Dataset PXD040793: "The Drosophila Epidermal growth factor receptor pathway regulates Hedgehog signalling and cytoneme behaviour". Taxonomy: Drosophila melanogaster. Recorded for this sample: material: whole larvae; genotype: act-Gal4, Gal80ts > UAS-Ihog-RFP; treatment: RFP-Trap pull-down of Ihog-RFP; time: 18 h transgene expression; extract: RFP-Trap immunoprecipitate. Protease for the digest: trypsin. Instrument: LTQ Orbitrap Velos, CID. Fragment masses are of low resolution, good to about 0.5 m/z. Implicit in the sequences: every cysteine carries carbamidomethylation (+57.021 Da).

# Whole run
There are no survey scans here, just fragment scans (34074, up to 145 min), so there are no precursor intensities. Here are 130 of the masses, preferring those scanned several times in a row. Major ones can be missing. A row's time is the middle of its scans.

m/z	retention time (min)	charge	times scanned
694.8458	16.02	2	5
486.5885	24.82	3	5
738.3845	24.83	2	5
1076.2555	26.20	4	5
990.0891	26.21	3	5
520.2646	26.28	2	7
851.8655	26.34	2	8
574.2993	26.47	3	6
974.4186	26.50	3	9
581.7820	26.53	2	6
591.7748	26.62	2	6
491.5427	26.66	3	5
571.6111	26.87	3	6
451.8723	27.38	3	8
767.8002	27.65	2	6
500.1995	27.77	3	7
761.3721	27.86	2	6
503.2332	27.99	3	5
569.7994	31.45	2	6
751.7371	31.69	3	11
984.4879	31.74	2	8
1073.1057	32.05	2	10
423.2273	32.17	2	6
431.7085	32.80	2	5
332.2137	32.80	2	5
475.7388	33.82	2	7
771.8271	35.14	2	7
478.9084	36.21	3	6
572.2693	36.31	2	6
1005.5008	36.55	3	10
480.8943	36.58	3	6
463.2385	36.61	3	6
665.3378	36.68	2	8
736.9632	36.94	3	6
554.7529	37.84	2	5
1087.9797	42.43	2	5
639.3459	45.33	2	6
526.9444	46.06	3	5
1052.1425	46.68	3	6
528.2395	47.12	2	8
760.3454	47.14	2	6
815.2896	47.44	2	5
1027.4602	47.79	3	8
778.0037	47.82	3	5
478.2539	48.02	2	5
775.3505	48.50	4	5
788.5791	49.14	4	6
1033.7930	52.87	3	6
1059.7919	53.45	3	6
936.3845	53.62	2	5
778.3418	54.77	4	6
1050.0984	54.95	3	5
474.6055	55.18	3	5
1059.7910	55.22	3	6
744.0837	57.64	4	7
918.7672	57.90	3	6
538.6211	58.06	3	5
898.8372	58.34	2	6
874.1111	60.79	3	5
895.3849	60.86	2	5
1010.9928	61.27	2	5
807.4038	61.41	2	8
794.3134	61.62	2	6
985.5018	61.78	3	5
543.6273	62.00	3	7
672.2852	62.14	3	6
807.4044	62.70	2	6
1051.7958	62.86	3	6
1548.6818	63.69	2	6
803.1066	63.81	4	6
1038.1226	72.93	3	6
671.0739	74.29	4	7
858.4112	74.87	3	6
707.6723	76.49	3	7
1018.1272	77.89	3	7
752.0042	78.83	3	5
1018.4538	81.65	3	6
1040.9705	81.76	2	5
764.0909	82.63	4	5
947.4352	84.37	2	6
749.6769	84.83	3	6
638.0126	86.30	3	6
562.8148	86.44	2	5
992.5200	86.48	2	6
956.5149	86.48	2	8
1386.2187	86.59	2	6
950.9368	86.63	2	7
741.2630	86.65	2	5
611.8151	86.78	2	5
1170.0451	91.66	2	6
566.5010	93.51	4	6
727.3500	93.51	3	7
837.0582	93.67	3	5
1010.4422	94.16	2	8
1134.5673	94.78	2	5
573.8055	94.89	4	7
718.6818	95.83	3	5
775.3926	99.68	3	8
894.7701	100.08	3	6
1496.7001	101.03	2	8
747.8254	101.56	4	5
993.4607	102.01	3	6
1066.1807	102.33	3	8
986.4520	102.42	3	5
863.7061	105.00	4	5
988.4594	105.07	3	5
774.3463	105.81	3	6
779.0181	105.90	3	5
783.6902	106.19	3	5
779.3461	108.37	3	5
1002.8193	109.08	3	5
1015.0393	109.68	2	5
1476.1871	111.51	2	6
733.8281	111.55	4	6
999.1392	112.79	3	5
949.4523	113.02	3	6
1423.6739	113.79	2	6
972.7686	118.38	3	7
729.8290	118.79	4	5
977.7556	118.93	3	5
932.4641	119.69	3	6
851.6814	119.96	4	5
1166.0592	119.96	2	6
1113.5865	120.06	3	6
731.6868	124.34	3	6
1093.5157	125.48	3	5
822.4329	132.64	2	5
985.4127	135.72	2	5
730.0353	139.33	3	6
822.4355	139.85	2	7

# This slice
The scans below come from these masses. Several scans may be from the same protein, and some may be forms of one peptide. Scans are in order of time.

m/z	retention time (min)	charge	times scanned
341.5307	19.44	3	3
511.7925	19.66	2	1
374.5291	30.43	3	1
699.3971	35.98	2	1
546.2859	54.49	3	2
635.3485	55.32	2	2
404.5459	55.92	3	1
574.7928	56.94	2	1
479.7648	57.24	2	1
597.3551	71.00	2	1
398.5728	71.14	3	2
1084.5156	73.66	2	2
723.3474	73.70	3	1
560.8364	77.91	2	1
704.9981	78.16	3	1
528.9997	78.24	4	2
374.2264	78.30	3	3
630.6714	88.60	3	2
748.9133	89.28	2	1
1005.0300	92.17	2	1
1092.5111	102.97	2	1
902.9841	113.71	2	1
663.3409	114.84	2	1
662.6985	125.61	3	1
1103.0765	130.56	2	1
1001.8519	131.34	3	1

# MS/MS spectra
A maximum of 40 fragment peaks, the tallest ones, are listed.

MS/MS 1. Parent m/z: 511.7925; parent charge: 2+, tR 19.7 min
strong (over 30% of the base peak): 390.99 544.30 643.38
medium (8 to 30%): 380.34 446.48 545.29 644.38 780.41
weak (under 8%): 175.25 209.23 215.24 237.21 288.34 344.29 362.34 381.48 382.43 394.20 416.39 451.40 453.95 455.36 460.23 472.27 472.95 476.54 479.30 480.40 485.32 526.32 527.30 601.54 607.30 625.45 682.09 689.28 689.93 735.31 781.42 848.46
Peptide candidates:
1. LEHVQQLR (0.99)
Source protein: Fat-body protein 1 (Fbp1, Q04691)
What each peak is: y1 (175.25) | y2 (288.34) | y3 (416.39) | y4 (544.30) | y5 (643.38) | y6 (780.41) | y6^2 (390.99) | y7^2 (455.36) | b3 (380.34) | b4 (479.30) | b5 (607.30) | b6 (735.31) | b7 (848.46) | y4-18 (526.32) | y7-18^2 (446.48) | a2 (215.24) | b3+i (381.48) | b4+i (480.40) | y4+i (545.29) | y5+i (644.38) | y6+i (781.42)

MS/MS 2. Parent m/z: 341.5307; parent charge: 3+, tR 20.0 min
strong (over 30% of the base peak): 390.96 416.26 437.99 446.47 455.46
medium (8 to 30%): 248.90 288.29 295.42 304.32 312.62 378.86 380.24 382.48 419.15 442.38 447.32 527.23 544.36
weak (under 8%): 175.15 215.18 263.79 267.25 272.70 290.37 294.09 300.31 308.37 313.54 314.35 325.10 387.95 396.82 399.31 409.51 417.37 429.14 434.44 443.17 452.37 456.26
Same neutral mass as scan 1, in a different charge state and at about the same time. Shared peaks include that scan's b3, y1, y2, y3, y4, y6^2 and y7^2.
Peptide candidates:
1. LEHVQQLR (0.99)
Source protein: Fat-body protein 1 (Fbp1, Q04691)
What each peak is: y1 (175.15) | y2 (288.29) | y3 (416.26) | y4 (544.36) | y4^2 (272.70) | y6^2 (390.96) | y7^2 (455.46) | b3 (380.24) | b5^2 (304.32) | y7-18^2 (446.47) | b5-18^2 (295.42) | a2 (215.18) | y3+i (417.37)

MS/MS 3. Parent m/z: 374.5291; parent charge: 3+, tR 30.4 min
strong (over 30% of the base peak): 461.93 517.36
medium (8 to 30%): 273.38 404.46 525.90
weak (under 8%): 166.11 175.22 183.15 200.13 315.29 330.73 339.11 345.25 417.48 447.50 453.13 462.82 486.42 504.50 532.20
Peptide candidates:
1. AQDFDTLRR (0.99)
Source protein: Fat-body protein 1 (Fbp1, Q04691)
What each peak is: y4^2 (273.38) | y6^2 (404.46) | y7^2 (461.93) | y8^2 (525.90) | b2 (200.13) | b2-17 (183.15)

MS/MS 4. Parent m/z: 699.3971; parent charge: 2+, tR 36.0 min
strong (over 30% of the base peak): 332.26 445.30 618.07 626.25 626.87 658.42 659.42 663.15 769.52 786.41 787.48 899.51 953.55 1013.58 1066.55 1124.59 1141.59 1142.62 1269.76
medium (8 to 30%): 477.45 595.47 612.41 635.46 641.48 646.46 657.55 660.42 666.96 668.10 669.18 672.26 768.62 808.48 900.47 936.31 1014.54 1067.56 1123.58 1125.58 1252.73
Peptide candidates:
1. KQQNIQNVLGQK (0.99)
Source protein: Fat-body protein 1 (Fbp1, Q04691)
What each peak is: y3 (332.26) | y4 (445.30) | y6 (658.42) | y7 (786.41) | y8 (899.51) | y9 (1013.58) | y10 (1141.59) | y11 (1269.76) | y11^2 (635.46) | b5 (612.41) | b8 (953.55) | b8^2 (477.45) | b9 (1066.55) | b10 (1123.58) | y6-17 (641.48) | y11-17 (1252.73) | b5-17 (595.47) | y7+i (787.48) | y9+i (1014.54) | b9+i (1067.56) | y10+i (1142.62)

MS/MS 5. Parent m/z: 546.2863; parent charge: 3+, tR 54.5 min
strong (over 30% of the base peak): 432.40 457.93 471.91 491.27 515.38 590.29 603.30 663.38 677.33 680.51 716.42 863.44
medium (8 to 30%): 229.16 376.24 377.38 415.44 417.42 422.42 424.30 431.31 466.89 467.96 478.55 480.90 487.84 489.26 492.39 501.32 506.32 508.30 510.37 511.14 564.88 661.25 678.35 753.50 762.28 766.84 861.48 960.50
Peptide candidates:
1. IGGAHNLPTVSVNSDR (0.90)
Source protein: Fat-body protein 1 (Fbp1, Q04691)
What each peak is: y4 (491.27) | y5 (590.29) | y6 (677.33) | y9^2 (487.84) | y15^2 (762.28) | b7 (663.38) | b9 (861.48) | b9^2 (431.31) | b10 (960.50) | b10^2 (480.90) | y15-18^2 (753.50) | b9-18^2 (422.42) | b10-18^2 (471.91) | b11-18^2 (515.38) | b12-18^2 (564.88) | y4+i (492.39) | y6+i (678.35)

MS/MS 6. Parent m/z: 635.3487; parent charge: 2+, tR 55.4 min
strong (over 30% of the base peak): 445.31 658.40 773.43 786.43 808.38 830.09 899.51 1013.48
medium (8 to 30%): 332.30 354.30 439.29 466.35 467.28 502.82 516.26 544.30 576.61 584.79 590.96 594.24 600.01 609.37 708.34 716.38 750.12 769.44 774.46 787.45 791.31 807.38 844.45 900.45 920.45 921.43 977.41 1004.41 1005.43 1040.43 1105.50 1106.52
Compared with scan 4, the neutral mass is about 128.10 Da lighter. Shared peaks include that scan's y3, y4, y6, y7, y8 and y9.
Peptide candidates:
1. QQNIQNVLGQK (0.99)
Source protein: Fat-body protein 1 (Fbp1, Q04691)
What each peak is: y3 (332.30) | y4 (445.31) | y5 (544.30) | y6 (658.40) | y7 (786.43) | y8 (899.51) | y9 (1013.48) | y7-17 (769.44) | b4-17 (467.28) | b5-18 (594.24) | b6-18 (708.34) | b7-18 (807.38) | b7-17 (808.38) | b8-18 (920.45) | b10-18 (1105.50) | y7+i (787.45) | y8+i (900.45) | b8-18+i (921.43)

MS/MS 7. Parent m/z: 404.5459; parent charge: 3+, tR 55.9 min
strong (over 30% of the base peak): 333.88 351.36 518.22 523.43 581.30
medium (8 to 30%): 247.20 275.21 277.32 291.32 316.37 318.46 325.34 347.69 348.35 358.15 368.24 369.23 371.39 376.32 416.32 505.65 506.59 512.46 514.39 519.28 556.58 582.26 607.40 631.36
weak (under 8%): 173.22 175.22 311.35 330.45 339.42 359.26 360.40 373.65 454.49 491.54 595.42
Peptide candidates:
1. VMHNVIDLDR (0.99)
Source protein: Fat-body protein 1 (Fbp1, Q04691)
What each peak is: y1 (175.22) | y4 (518.22) | y5 (631.36) | y5^2 (316.37) | y8^2 (491.54) | b3 (368.24) | b5 (581.30) | b5^2 (291.32) | b6^2 (347.69) | b5+i (582.26)

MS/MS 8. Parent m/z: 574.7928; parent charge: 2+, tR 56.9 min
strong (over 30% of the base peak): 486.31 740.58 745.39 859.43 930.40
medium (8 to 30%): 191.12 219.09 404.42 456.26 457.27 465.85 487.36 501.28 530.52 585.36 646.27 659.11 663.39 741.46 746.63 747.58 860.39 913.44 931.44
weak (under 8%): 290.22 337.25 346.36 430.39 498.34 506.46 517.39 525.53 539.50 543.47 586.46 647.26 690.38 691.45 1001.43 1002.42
Peptide candidates:
1. FAANCVPIEK (0.99)
Source protein: AT15809p (mfas-RK, E8NH73)
What each peak is: y4 (486.31) | y5 (585.36) | y6 (745.39) | y7 (859.43) | y7^2 (430.39) | y8 (930.40) | y8^2 (465.85) | y9 (1001.43) | y9^2 (501.28) | b2 (219.09) | b3 (290.22) | b6 (663.39) | b9 (1002.42) | y8-17 (913.44) | b6-17 (646.27) | a2 (191.12) | y4+i (487.36) | y5+i (586.46) | b6-17+i (647.26) | y7+i (860.39) | y8+i (931.44)

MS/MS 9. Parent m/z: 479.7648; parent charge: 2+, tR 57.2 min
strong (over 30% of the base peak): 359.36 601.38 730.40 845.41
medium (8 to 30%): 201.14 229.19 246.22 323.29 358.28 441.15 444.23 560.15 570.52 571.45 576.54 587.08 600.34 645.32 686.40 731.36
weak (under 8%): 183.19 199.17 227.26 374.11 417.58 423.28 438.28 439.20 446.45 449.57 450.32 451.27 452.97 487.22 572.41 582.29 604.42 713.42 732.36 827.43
Peptide candidates:
1. IDEELIAR (0.99)
Source protein: Tryptophan--tRNA ligase, cytoplasmic (TrpRS, Q0KI98)
What each peak is: y2 (246.22) | y3 (359.36) | y5 (601.38) | y6 (730.40) | y7 (845.41) | y7^2 (423.28) | b2 (229.19) | b3 (358.28) | b4 (487.22) | b5 (600.34) | y7-18 (827.43) | b5-18 (582.29) | a2 (201.14) | y6+i (731.36)

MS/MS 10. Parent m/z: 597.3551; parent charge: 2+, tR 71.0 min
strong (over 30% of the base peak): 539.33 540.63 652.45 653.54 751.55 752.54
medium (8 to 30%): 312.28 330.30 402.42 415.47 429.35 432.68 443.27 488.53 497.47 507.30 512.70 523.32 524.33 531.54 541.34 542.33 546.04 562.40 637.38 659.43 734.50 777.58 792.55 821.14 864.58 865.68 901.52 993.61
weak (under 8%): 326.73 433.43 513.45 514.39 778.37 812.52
Peptide candidates:
1. LSEIVLHNLR (0.99)
Source protein: Fat-body protein 1 (Fbp1, Q04691)
What each peak is: y3 (402.42) | y4 (539.33) | y5 (652.45) | y5^2 (326.73) | y6 (751.55) | y7 (864.58) | y8 (993.61) | y8^2 (497.47) | y9^2 (540.63) | b3 (330.30) | b4 (443.27) | b5 (542.33) | b7 (792.55) | y6-17 (734.50) | b3-18 (312.28) | b5-18 (524.33) | b6-18 (637.38) | a5 (514.39) | y5+i (653.54) | y6+i (752.54) | y7+i (865.68)

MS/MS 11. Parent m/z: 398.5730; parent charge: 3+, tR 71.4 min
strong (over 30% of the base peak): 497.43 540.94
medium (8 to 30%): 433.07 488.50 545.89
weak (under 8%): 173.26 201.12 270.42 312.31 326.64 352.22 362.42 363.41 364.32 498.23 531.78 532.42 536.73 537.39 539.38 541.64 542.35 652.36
The same neutral mass as scan 10, in a different charge state and at about the same time. Recurring here: that scan's b5, y4, y5, y8^2 and y9^2.
Peptide candidates:
1. LSEIVLHNLR (0.99)
Source protein: Fat-body protein 1 (Fbp1, Q04691)
What each peak is: y4 (539.38) | y5 (652.36) | y7^2 (433.07) | y8^2 (497.43) | y9^2 (540.94) | b2 (201.12) | b5 (542.35) | y8-18^2 (488.50) | y9-18^2 (531.78) | a2 (173.26)

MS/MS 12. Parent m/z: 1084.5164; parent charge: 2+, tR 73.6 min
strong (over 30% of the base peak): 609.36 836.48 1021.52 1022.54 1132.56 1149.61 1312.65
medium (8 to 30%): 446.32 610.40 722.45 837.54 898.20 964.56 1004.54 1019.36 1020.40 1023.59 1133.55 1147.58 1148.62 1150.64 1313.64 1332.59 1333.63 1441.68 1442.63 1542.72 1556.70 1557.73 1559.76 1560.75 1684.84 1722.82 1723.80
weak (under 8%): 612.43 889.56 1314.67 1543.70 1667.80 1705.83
Peptide candidates:
1. LLEQQDEYQGQNIYGNQK (0.99)
Source protein: Fat-body protein 1 (Fbp1, Q04691)
What each peak is: y4 (446.32) | y5 (609.36) | y6 (722.45) | y7 (836.48) | y8 (964.56) | y9 (1021.52) | y10 (1149.61) | y11 (1312.65) | y12 (1441.68) | y13 (1556.70) | y14 (1684.84) | b5 (612.43) | b8 (1019.36) | b9 (1147.58) | b11 (1332.59) | b13 (1559.76) | b14 (1722.82) | y9-17 (1004.54) | y10-17 (1132.56) | y14-17 (1667.80) | b13-17 (1542.72) | b14-17 (1705.83) | y5+i (610.40) | y7+i (837.54) | b8+i (1020.40) | y9+i (1022.54) | y10-17+i (1133.55) | b9+i (1148.62) | y10+i (1150.64) | y11+i (1313.64) | b11+i (1333.63) | y12+i (1442.63) | b13-17+i (1543.70) | y13+i (1557.73) | b13+i (1560.75) | b14+i (1723.80)

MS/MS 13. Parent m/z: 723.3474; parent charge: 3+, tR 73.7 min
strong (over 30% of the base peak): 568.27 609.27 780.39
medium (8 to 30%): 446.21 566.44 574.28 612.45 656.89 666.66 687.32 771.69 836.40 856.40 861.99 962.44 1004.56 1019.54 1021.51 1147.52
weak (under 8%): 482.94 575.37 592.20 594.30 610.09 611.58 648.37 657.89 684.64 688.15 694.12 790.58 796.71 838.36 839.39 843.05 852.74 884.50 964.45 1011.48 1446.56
The same neutral mass as scan 12, at another charge and at about the same time. Recurring here: scan 12's b5, b8, b9, y4, y5, y7, y8 and y9.
Peptide candidates:
1. LLEQQDEYQGQNIYGNQK (0.99)
Source protein: Fat-body protein 1 (Fbp1, Q04691)
What each peak is: y4 (446.21) | y5 (609.27) | y7 (836.40) | y8 (964.45) | y8^2 (482.94) | y9 (1021.51) | y11^2 (656.89) | y14^2 (843.05) | b5 (612.45) | b7 (856.40) | b8 (1019.54) | b9 (1147.52) | b9^2 (574.28) | b11^2 (666.66) | b12 (1446.56) | b13^2 (780.39) | b14^2 (861.99) | b17^2 (1011.48) | y5-17 (592.20) | y9-17 (1004.56) | y16-18^2 (962.44) | b7-18 (838.36) | y5+i (610.09)

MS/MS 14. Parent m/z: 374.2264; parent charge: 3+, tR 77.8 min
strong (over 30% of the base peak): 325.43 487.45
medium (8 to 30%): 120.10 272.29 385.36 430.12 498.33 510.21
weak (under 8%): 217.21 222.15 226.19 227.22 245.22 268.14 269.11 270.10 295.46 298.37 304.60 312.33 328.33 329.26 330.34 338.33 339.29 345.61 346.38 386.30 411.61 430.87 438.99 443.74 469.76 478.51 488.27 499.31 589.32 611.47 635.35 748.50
Peptide candidates:
1. FPQHLLLPR (0.99)
Source protein: Fat-body protein 1 (Fbp1, Q04691)
What each peak is: y2 (272.29) | y3 (385.36) | y4 (498.33) | y5 (611.47) | y6 (748.50) | y7^2 (438.99) | y8^2 (487.45) | y8^3 (325.43) | b2 (245.22) | b4 (510.21) | b5^2 (312.33) | b2-18 (227.22) | a2 (217.21) | immonium F (120.10) | y3+i (386.30) | y4+i (499.31)

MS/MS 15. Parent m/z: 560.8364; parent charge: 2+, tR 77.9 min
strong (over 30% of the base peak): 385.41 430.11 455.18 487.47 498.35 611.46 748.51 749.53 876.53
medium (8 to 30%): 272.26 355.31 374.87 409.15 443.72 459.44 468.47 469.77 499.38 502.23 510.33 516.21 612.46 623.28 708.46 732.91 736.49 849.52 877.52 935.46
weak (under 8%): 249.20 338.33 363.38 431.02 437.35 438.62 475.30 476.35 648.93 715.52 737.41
Same neutral mass as scan 14, in a different charge state and at about the same time. The peaks in common include that scan's b4, y2, y3, y4, y5, y6 and y8^2.
Peptide candidates:
1. FPQHLLLPR (0.99)
Source protein: Fat-body protein 1 (Fbp1, Q04691)
What each peak is: y2 (272.26) | y3 (385.41) | y4 (498.35) | y5 (611.46) | y6 (748.51) | y6^2 (374.87) | y7 (876.53) | y8^2 (487.47) | b4 (510.33) | b5 (623.28) | b6 (736.49) | b7 (849.52) | b3-18 (355.31) | a6 (708.46) | y4+i (499.38) | y5+i (612.46) | b6+i (737.41) | y6+i (749.53) | y7+i (877.52)

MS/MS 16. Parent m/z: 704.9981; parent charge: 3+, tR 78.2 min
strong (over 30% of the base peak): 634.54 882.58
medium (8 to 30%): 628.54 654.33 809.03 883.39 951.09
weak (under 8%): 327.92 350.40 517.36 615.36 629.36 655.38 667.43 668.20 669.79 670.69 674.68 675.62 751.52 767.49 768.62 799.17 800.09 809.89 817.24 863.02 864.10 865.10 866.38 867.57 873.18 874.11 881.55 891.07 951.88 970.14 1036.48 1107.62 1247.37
Peptide candidates:
1. LVHFDDESCGSVLHQVDR (0.99)
Source protein: AT15809p (mfas-RK, E8NH73)
What each peak is: y4 (517.36) | y5 (654.33) | y6 (767.49) | y7 (866.38) | y13^2 (751.52) | y14^2 (809.03) | y15^2 (882.58) | y16^2 (951.09) | y16^3 (634.54) | b3 (350.40) | b11 (1247.37) | b14^2 (799.17) | b15^2 (863.02) | b17^2 (970.14) | y5+i (655.38) | y6+i (768.62)

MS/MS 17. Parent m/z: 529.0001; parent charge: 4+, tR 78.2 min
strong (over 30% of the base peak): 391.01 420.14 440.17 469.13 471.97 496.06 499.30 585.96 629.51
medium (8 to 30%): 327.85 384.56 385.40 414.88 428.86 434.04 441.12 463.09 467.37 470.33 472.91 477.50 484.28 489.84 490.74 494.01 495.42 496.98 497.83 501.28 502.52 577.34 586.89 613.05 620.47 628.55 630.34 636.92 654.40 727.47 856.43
Peptide candidates:
1. LVHFDDESCGSVLHQVDR (0.99)
Source protein: AT15809p (mfas-RK, E8NH73)
What each peak is: y5 (654.40) | y5^2 (327.85) | y8^2 (477.50) | y10^2 (585.96) | y10^3 (391.01) | y11^2 (629.51) | y11^3 (420.14) | b6 (727.47) | b7 (856.43) | b7^2 (428.86)

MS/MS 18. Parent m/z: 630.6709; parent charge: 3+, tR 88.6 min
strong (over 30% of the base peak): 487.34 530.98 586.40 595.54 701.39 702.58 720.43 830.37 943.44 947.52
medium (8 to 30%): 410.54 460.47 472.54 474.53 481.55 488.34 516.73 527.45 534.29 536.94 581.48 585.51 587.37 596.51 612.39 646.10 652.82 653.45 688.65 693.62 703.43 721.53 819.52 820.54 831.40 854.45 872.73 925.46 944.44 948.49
Peptide candidates:
1. LHAVLGEVQLEDVPNEK (0.99)
Source protein: AT15809p (mfas-RK, E8NH73)
What each peak is: y4 (487.34) | y5 (586.40) | y6 (701.39) | y7 (830.37) | y8 (943.44) | y8^2 (472.54) | b5 (534.29) | b7 (720.43) | b8 (819.52) | b8^2 (410.54) | b9 (947.52) | b9^2 (474.53) | b10^2 (530.98) | b11^2 (595.54) | b12^2 (652.82) | b13^2 (702.58) | b16^2 (872.73) | y4+i (488.34) | y5+i (587.37) | b7+i (721.53) | y7+i (831.40) | y8+i (944.44) | b9+i (948.49)

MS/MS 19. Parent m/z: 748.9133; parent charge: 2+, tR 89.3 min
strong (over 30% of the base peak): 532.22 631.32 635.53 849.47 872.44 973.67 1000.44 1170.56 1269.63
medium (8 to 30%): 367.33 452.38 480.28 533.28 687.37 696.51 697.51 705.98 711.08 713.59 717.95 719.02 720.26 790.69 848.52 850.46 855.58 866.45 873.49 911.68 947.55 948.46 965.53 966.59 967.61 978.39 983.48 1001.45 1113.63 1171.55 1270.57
Peptide candidates:
1. QVVGIQQLVGENGR (0.99)
Source protein: Fat-body protein 1 (Fbp1, Q04691)
What each peak is: y5 (532.22) | y6 (631.32) | y8 (872.44) | y9 (1000.44) | y10 (1113.63) | y11 (1170.56) | y12 (1269.63) | y12^2 (635.53) | b8 (866.45) | b9 (965.53) | y9-17 (983.48) | b5-17 (480.28) | b8-18 (848.52) | b8-17 (849.47) | b9-18 (947.55) | b9-17 (948.46) | y5+i (533.28) | b8-17+i (850.46) | y8+i (873.49) | b9+i (966.59) | y9+i (1001.45) | y11+i (1171.55) | y12+i (1270.57)

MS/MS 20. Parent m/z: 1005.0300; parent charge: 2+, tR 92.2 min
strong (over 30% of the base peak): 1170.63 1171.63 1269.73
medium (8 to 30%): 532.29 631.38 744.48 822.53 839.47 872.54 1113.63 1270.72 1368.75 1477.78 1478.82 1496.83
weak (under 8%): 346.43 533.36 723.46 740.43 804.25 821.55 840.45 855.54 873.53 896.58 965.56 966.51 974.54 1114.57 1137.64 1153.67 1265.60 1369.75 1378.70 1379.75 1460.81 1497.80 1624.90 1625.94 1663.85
Compared with scan 19, this peptide measures about 512.23 Da heavier. Recurring here: scan 19's y5, y6, y8, y10, y11 and y12. Moved by the same mass: that scan's b8 to 1378.70 (b13 here), b9 to 1477.78 (b14 here).
Peptide candidates:
1. GQQAQQVVGIQQLVGENGR (0.99)
Source protein: Fat-body protein 1 (Fbp1, Q04691)
What each peak is: y5 (532.29) | y6 (631.38) | y7 (744.48) | y8 (872.54) | y10 (1113.63) | y11 (1170.63) | y12 (1269.73) | y13 (1368.75) | y14 (1496.83) | y15 (1624.90) | b7 (740.43) | b8 (839.47) | b9 (896.58) | b11 (1137.64) | b12 (1265.60) | b13 (1378.70) | b14 (1477.78) | b16 (1663.85) | y8-17 (855.54) | y11-17 (1153.67) | b7-17 (723.46) | b8-18 (821.55) | b8-17 (822.53) | b14-17 (1460.81) | y5+i (533.36) | b8+i (840.45) | y8+i (873.53) | y10+i (1114.57) | y11+i (1171.63) | y12+i (1270.72) | y13+i (1369.75) | b13+i (1379.75) | y14+i (1497.80) | y15+i (1625.94)

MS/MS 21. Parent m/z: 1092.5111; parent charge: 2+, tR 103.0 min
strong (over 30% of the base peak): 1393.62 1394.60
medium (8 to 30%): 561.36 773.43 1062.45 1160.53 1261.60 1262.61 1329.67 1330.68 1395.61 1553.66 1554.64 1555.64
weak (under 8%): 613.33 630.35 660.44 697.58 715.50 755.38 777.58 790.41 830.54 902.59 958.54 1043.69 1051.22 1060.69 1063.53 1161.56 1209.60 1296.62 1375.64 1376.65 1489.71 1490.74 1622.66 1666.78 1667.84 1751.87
Peptide candidates:
1. AFTIDM(ox)DITSDQDQDAIIR (0.90)
Source protein: Fat-body protein 1 (Fbp1, Q04691)
What each peak is: y6 (715.50) | y7 (830.54) | y8 (958.54) | y10 (1160.53) | y11 (1261.60) | y13 (1489.71) | y15 (1751.87) | y6-18 (697.58) | y10+i (1161.56) | y11+i (1262.61) | y13+i (1490.74)

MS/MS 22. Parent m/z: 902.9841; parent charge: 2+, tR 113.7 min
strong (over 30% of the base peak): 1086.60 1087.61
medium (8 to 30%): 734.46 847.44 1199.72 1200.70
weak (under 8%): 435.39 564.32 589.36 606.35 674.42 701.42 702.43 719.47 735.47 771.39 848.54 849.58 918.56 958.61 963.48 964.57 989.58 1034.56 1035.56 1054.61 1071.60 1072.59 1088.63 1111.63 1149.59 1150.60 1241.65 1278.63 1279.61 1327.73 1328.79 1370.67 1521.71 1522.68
Peptide candidates:
1. INSYQLPAALGLEPYR (0.99)
Source protein: AT15809p (mfas-RK, E8NH73)
What each peak is: y3 (435.39) | y4 (564.32) | y6 (734.46) | y7 (847.44) | y8 (918.56) | y9 (989.58) | y10 (1086.60) | y11 (1199.72) | y12 (1327.73) | b5 (606.35) | b6 (719.47) | b9 (958.61) | b10 (1071.60) | b12 (1241.65) | b13 (1370.67) | b5-17 (589.36) | b6-18 (701.42) | b6-17 (702.43) | b10-17 (1054.61) | b11-17 (1111.63) | y6+i (735.47) | y7+i (848.54) | b10+i (1072.59) | y10+i (1087.61) | y11+i (1200.70) | y12+i (1328.79)

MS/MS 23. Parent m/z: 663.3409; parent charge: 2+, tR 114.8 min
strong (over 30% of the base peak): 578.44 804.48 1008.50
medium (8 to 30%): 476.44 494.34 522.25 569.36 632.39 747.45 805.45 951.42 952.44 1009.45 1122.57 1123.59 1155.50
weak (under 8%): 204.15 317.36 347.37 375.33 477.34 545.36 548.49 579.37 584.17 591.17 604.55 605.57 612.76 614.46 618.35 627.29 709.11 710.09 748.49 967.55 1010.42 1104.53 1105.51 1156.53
Peptide candidates:
1. GIFGFGDSDIIGK (0.99)
Source protein: Tryptophan--tRNA ligase, cytoplasmic (TrpRS, Q0KI98)
What each peak is: y2 (204.15) | y3 (317.36) | y5 (545.36) | y6 (632.39) | y7 (747.45) | y8 (804.48) | y9 (951.42) | y9^2 (476.44) | y10 (1008.50) | y11 (1155.50) | y11^2 (578.44) | b4 (375.33) | b5 (522.25) | b11 (1122.57) | y6-18 (614.46) | y11-18^2 (569.36) | b11-18 (1104.53) | a4 (347.37) | a5 (494.34) | y7+i (748.49) | y8+i (805.45) | y9+i (952.44) | b11+i (1123.59) | y11+i (1156.53)

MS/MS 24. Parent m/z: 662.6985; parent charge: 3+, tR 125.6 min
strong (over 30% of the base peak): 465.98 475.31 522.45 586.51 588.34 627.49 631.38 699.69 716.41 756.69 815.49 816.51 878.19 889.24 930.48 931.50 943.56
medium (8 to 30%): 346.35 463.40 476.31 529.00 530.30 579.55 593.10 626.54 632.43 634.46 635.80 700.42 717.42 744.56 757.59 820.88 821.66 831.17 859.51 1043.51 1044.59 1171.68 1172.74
Peptide candidates:
1. RDFVLLDAIQVQLENGR (0.99)
Source protein: Fat-body protein 1 (Fbp1, Q04691)
What each peak is: y3 (346.35) | y4 (475.31) | y5 (588.34) | y6 (716.41) | y7 (815.49) | y8 (943.56) | y9^2 (529.00) | b5 (631.38) | b6 (744.56) | b7 (859.51) | b8 (930.48) | b8^2 (465.98) | b9 (1043.51) | b9^2 (522.45) | b10 (1171.68) | b10^2 (586.51) | b11^2 (635.80) | b12^2 (699.69) | b13^2 (756.69) | b14^2 (820.88) | b15^2 (878.19) | y8-18^2 (463.40) | y4+i (476.31) | b5+i (632.43) | y6+i (717.42) | y7+i (816.51) | b8+i (931.50) | b9+i (1044.59) | b10+i (1172.74)

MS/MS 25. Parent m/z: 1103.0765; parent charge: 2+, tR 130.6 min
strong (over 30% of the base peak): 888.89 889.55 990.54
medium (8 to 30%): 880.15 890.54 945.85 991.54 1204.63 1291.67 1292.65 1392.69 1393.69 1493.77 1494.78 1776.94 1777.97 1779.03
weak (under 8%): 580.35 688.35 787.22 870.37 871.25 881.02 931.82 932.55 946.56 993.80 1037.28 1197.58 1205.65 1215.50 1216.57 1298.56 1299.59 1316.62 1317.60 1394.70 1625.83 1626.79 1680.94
Peptide candidates:
1. SIDIPWTTSDVTPLVEIYR (0.99)
Source protein: Fat-body protein 1 (Fbp1, Q04691)
What each peak is: y4 (580.35) | y7 (889.55) | y8 (990.54) | y10 (1204.63) | y11 (1291.67) | y12 (1392.69) | y13 (1493.77) | y15 (1776.94) | y15^2 (888.89) | y16^2 (945.85) | b11 (1215.50) | b12 (1316.62) | b15 (1625.83) | y15-18^2 (880.15) | b11-18 (1197.58) | b12-18 (1298.56) | y7+i (890.54) | y8+i (991.54) | y10+i (1205.65) | b11+i (1216.57) | y11+i (1292.65) | b12-18+i (1299.59) | b12+i (1317.60) | y12+i (1393.69) | y13+i (1494.78) | b15+i (1626.79) | y15+i (1777.97)

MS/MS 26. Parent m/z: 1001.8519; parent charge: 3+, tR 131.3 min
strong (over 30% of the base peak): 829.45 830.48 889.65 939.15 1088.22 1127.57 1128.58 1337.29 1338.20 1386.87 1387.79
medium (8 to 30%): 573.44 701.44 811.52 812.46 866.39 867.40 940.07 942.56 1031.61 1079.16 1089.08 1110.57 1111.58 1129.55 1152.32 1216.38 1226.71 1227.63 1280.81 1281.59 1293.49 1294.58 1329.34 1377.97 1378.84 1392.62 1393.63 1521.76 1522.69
Peptide candidates:
1. IEEHELDLSNLVEQQVQGIQQEIVGR (0.99)
Source protein: Fat-body protein 1 (Fbp1, Q04691)
What each peak is: y5 (573.44) | y6 (701.44) | y7 (829.45) | y8 (942.56) | y10 (1127.57) | y11 (1226.71) | b7 (866.39) | b11 (1293.49) | b12 (1392.62) | b13 (1521.76) | b15^2 (889.65) | b16^2 (939.15) | b18^2 (1031.61) | b19^2 (1088.22) | b20^2 (1152.32) | b21^2 (1216.38) | b22^2 (1280.81) | b23^2 (1337.29) | b24^2 (1386.87) | y7-18 (811.52) | y10-17 (1110.57) | b19-18^2 (1079.16) | y7+i (830.48) | b7+i (867.40) | y10-17+i (1111.58) | y10+i (1128.58) | y11+i (1227.63) | b11+i (1294.58) | b12+i (1393.63) | b13+i (1522.69)

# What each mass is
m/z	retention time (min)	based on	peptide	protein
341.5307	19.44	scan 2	LEHVQQLR	Fbp1
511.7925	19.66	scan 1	LEHVQQLR	Fbp1
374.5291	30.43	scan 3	AQDFDTLRR	Fbp1
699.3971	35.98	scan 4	KQQNIQNVLGQK	Fbp1
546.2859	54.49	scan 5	IGGAHNLPTVSVNSDR	Fbp1
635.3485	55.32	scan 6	QQNIQNVLGQK	Fbp1
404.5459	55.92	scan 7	VMHNVIDLDR	Fbp1
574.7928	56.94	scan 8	FAANCVPIEK	mfas-RK
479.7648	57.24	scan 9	IDEELIAR	TrpRS
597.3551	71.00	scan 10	LSEIVLHNLR	Fbp1
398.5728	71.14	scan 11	LSEIVLHNLR	Fbp1
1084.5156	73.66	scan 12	LLEQQDEYQGQNIYGNQK	Fbp1
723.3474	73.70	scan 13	LLEQQDEYQGQNIYGNQK	Fbp1
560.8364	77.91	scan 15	FPQHLLLPR	Fbp1
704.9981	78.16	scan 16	LVHFDDESCGSVLHQVDR	mfas-RK
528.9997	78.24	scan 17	LVHFDDESCGSVLHQVDR	mfas-RK
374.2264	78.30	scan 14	FPQHLLLPR	Fbp1
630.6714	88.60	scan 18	LHAVLGEVQLEDVPNEK	mfas-RK
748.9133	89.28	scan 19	QVVGIQQLVGENGR	Fbp1
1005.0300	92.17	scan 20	GQQAQQVVGIQQLVGENGR	Fbp1
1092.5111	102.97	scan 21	AFTIDM(ox)DITSDQDQDAIIR	Fbp1
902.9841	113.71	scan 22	INSYQLPAALGLEPYR	mfas-RK
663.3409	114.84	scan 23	GIFGFGDSDIIGK	TrpRS
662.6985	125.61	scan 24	RDFVLLDAIQVQLENGR	Fbp1
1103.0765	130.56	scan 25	SIDIPWTTSDVTPLVEIYR	Fbp1
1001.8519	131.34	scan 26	IEEHELDLSNLVEQQVQGIQQEIVGR	Fbp1

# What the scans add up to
- Scans 1, 2, 3, 4, 5, 6, 7, 10, 11, 12, 13, 14, 15, 19, 20, 21, 24, 25 and 26: 15 peptides of Fat-body protein 1 (Fbp1, Q04691). These scans cover residues 81-90, 106-113, 122-130, 228-239, 332-349, 391-406, 614-623, 805-830, 838-856, 878-894, 901-919 and 927-954 of its 1029 residues.
- Scans 8, 16, 17, 18 and 22: 4 peptides of AT15809p (mfas-RK, E8NH73). These scans cover residues 387-403, 416-441 and 730-747 of its 916 residues.
- Scans 9 and 23: 2 peptides of Tryptophan--tRNA ligase, cytoplasmic (TrpRS, Q0KI98). These scans cover residues 73-80 and 226-238 of its 430 residues.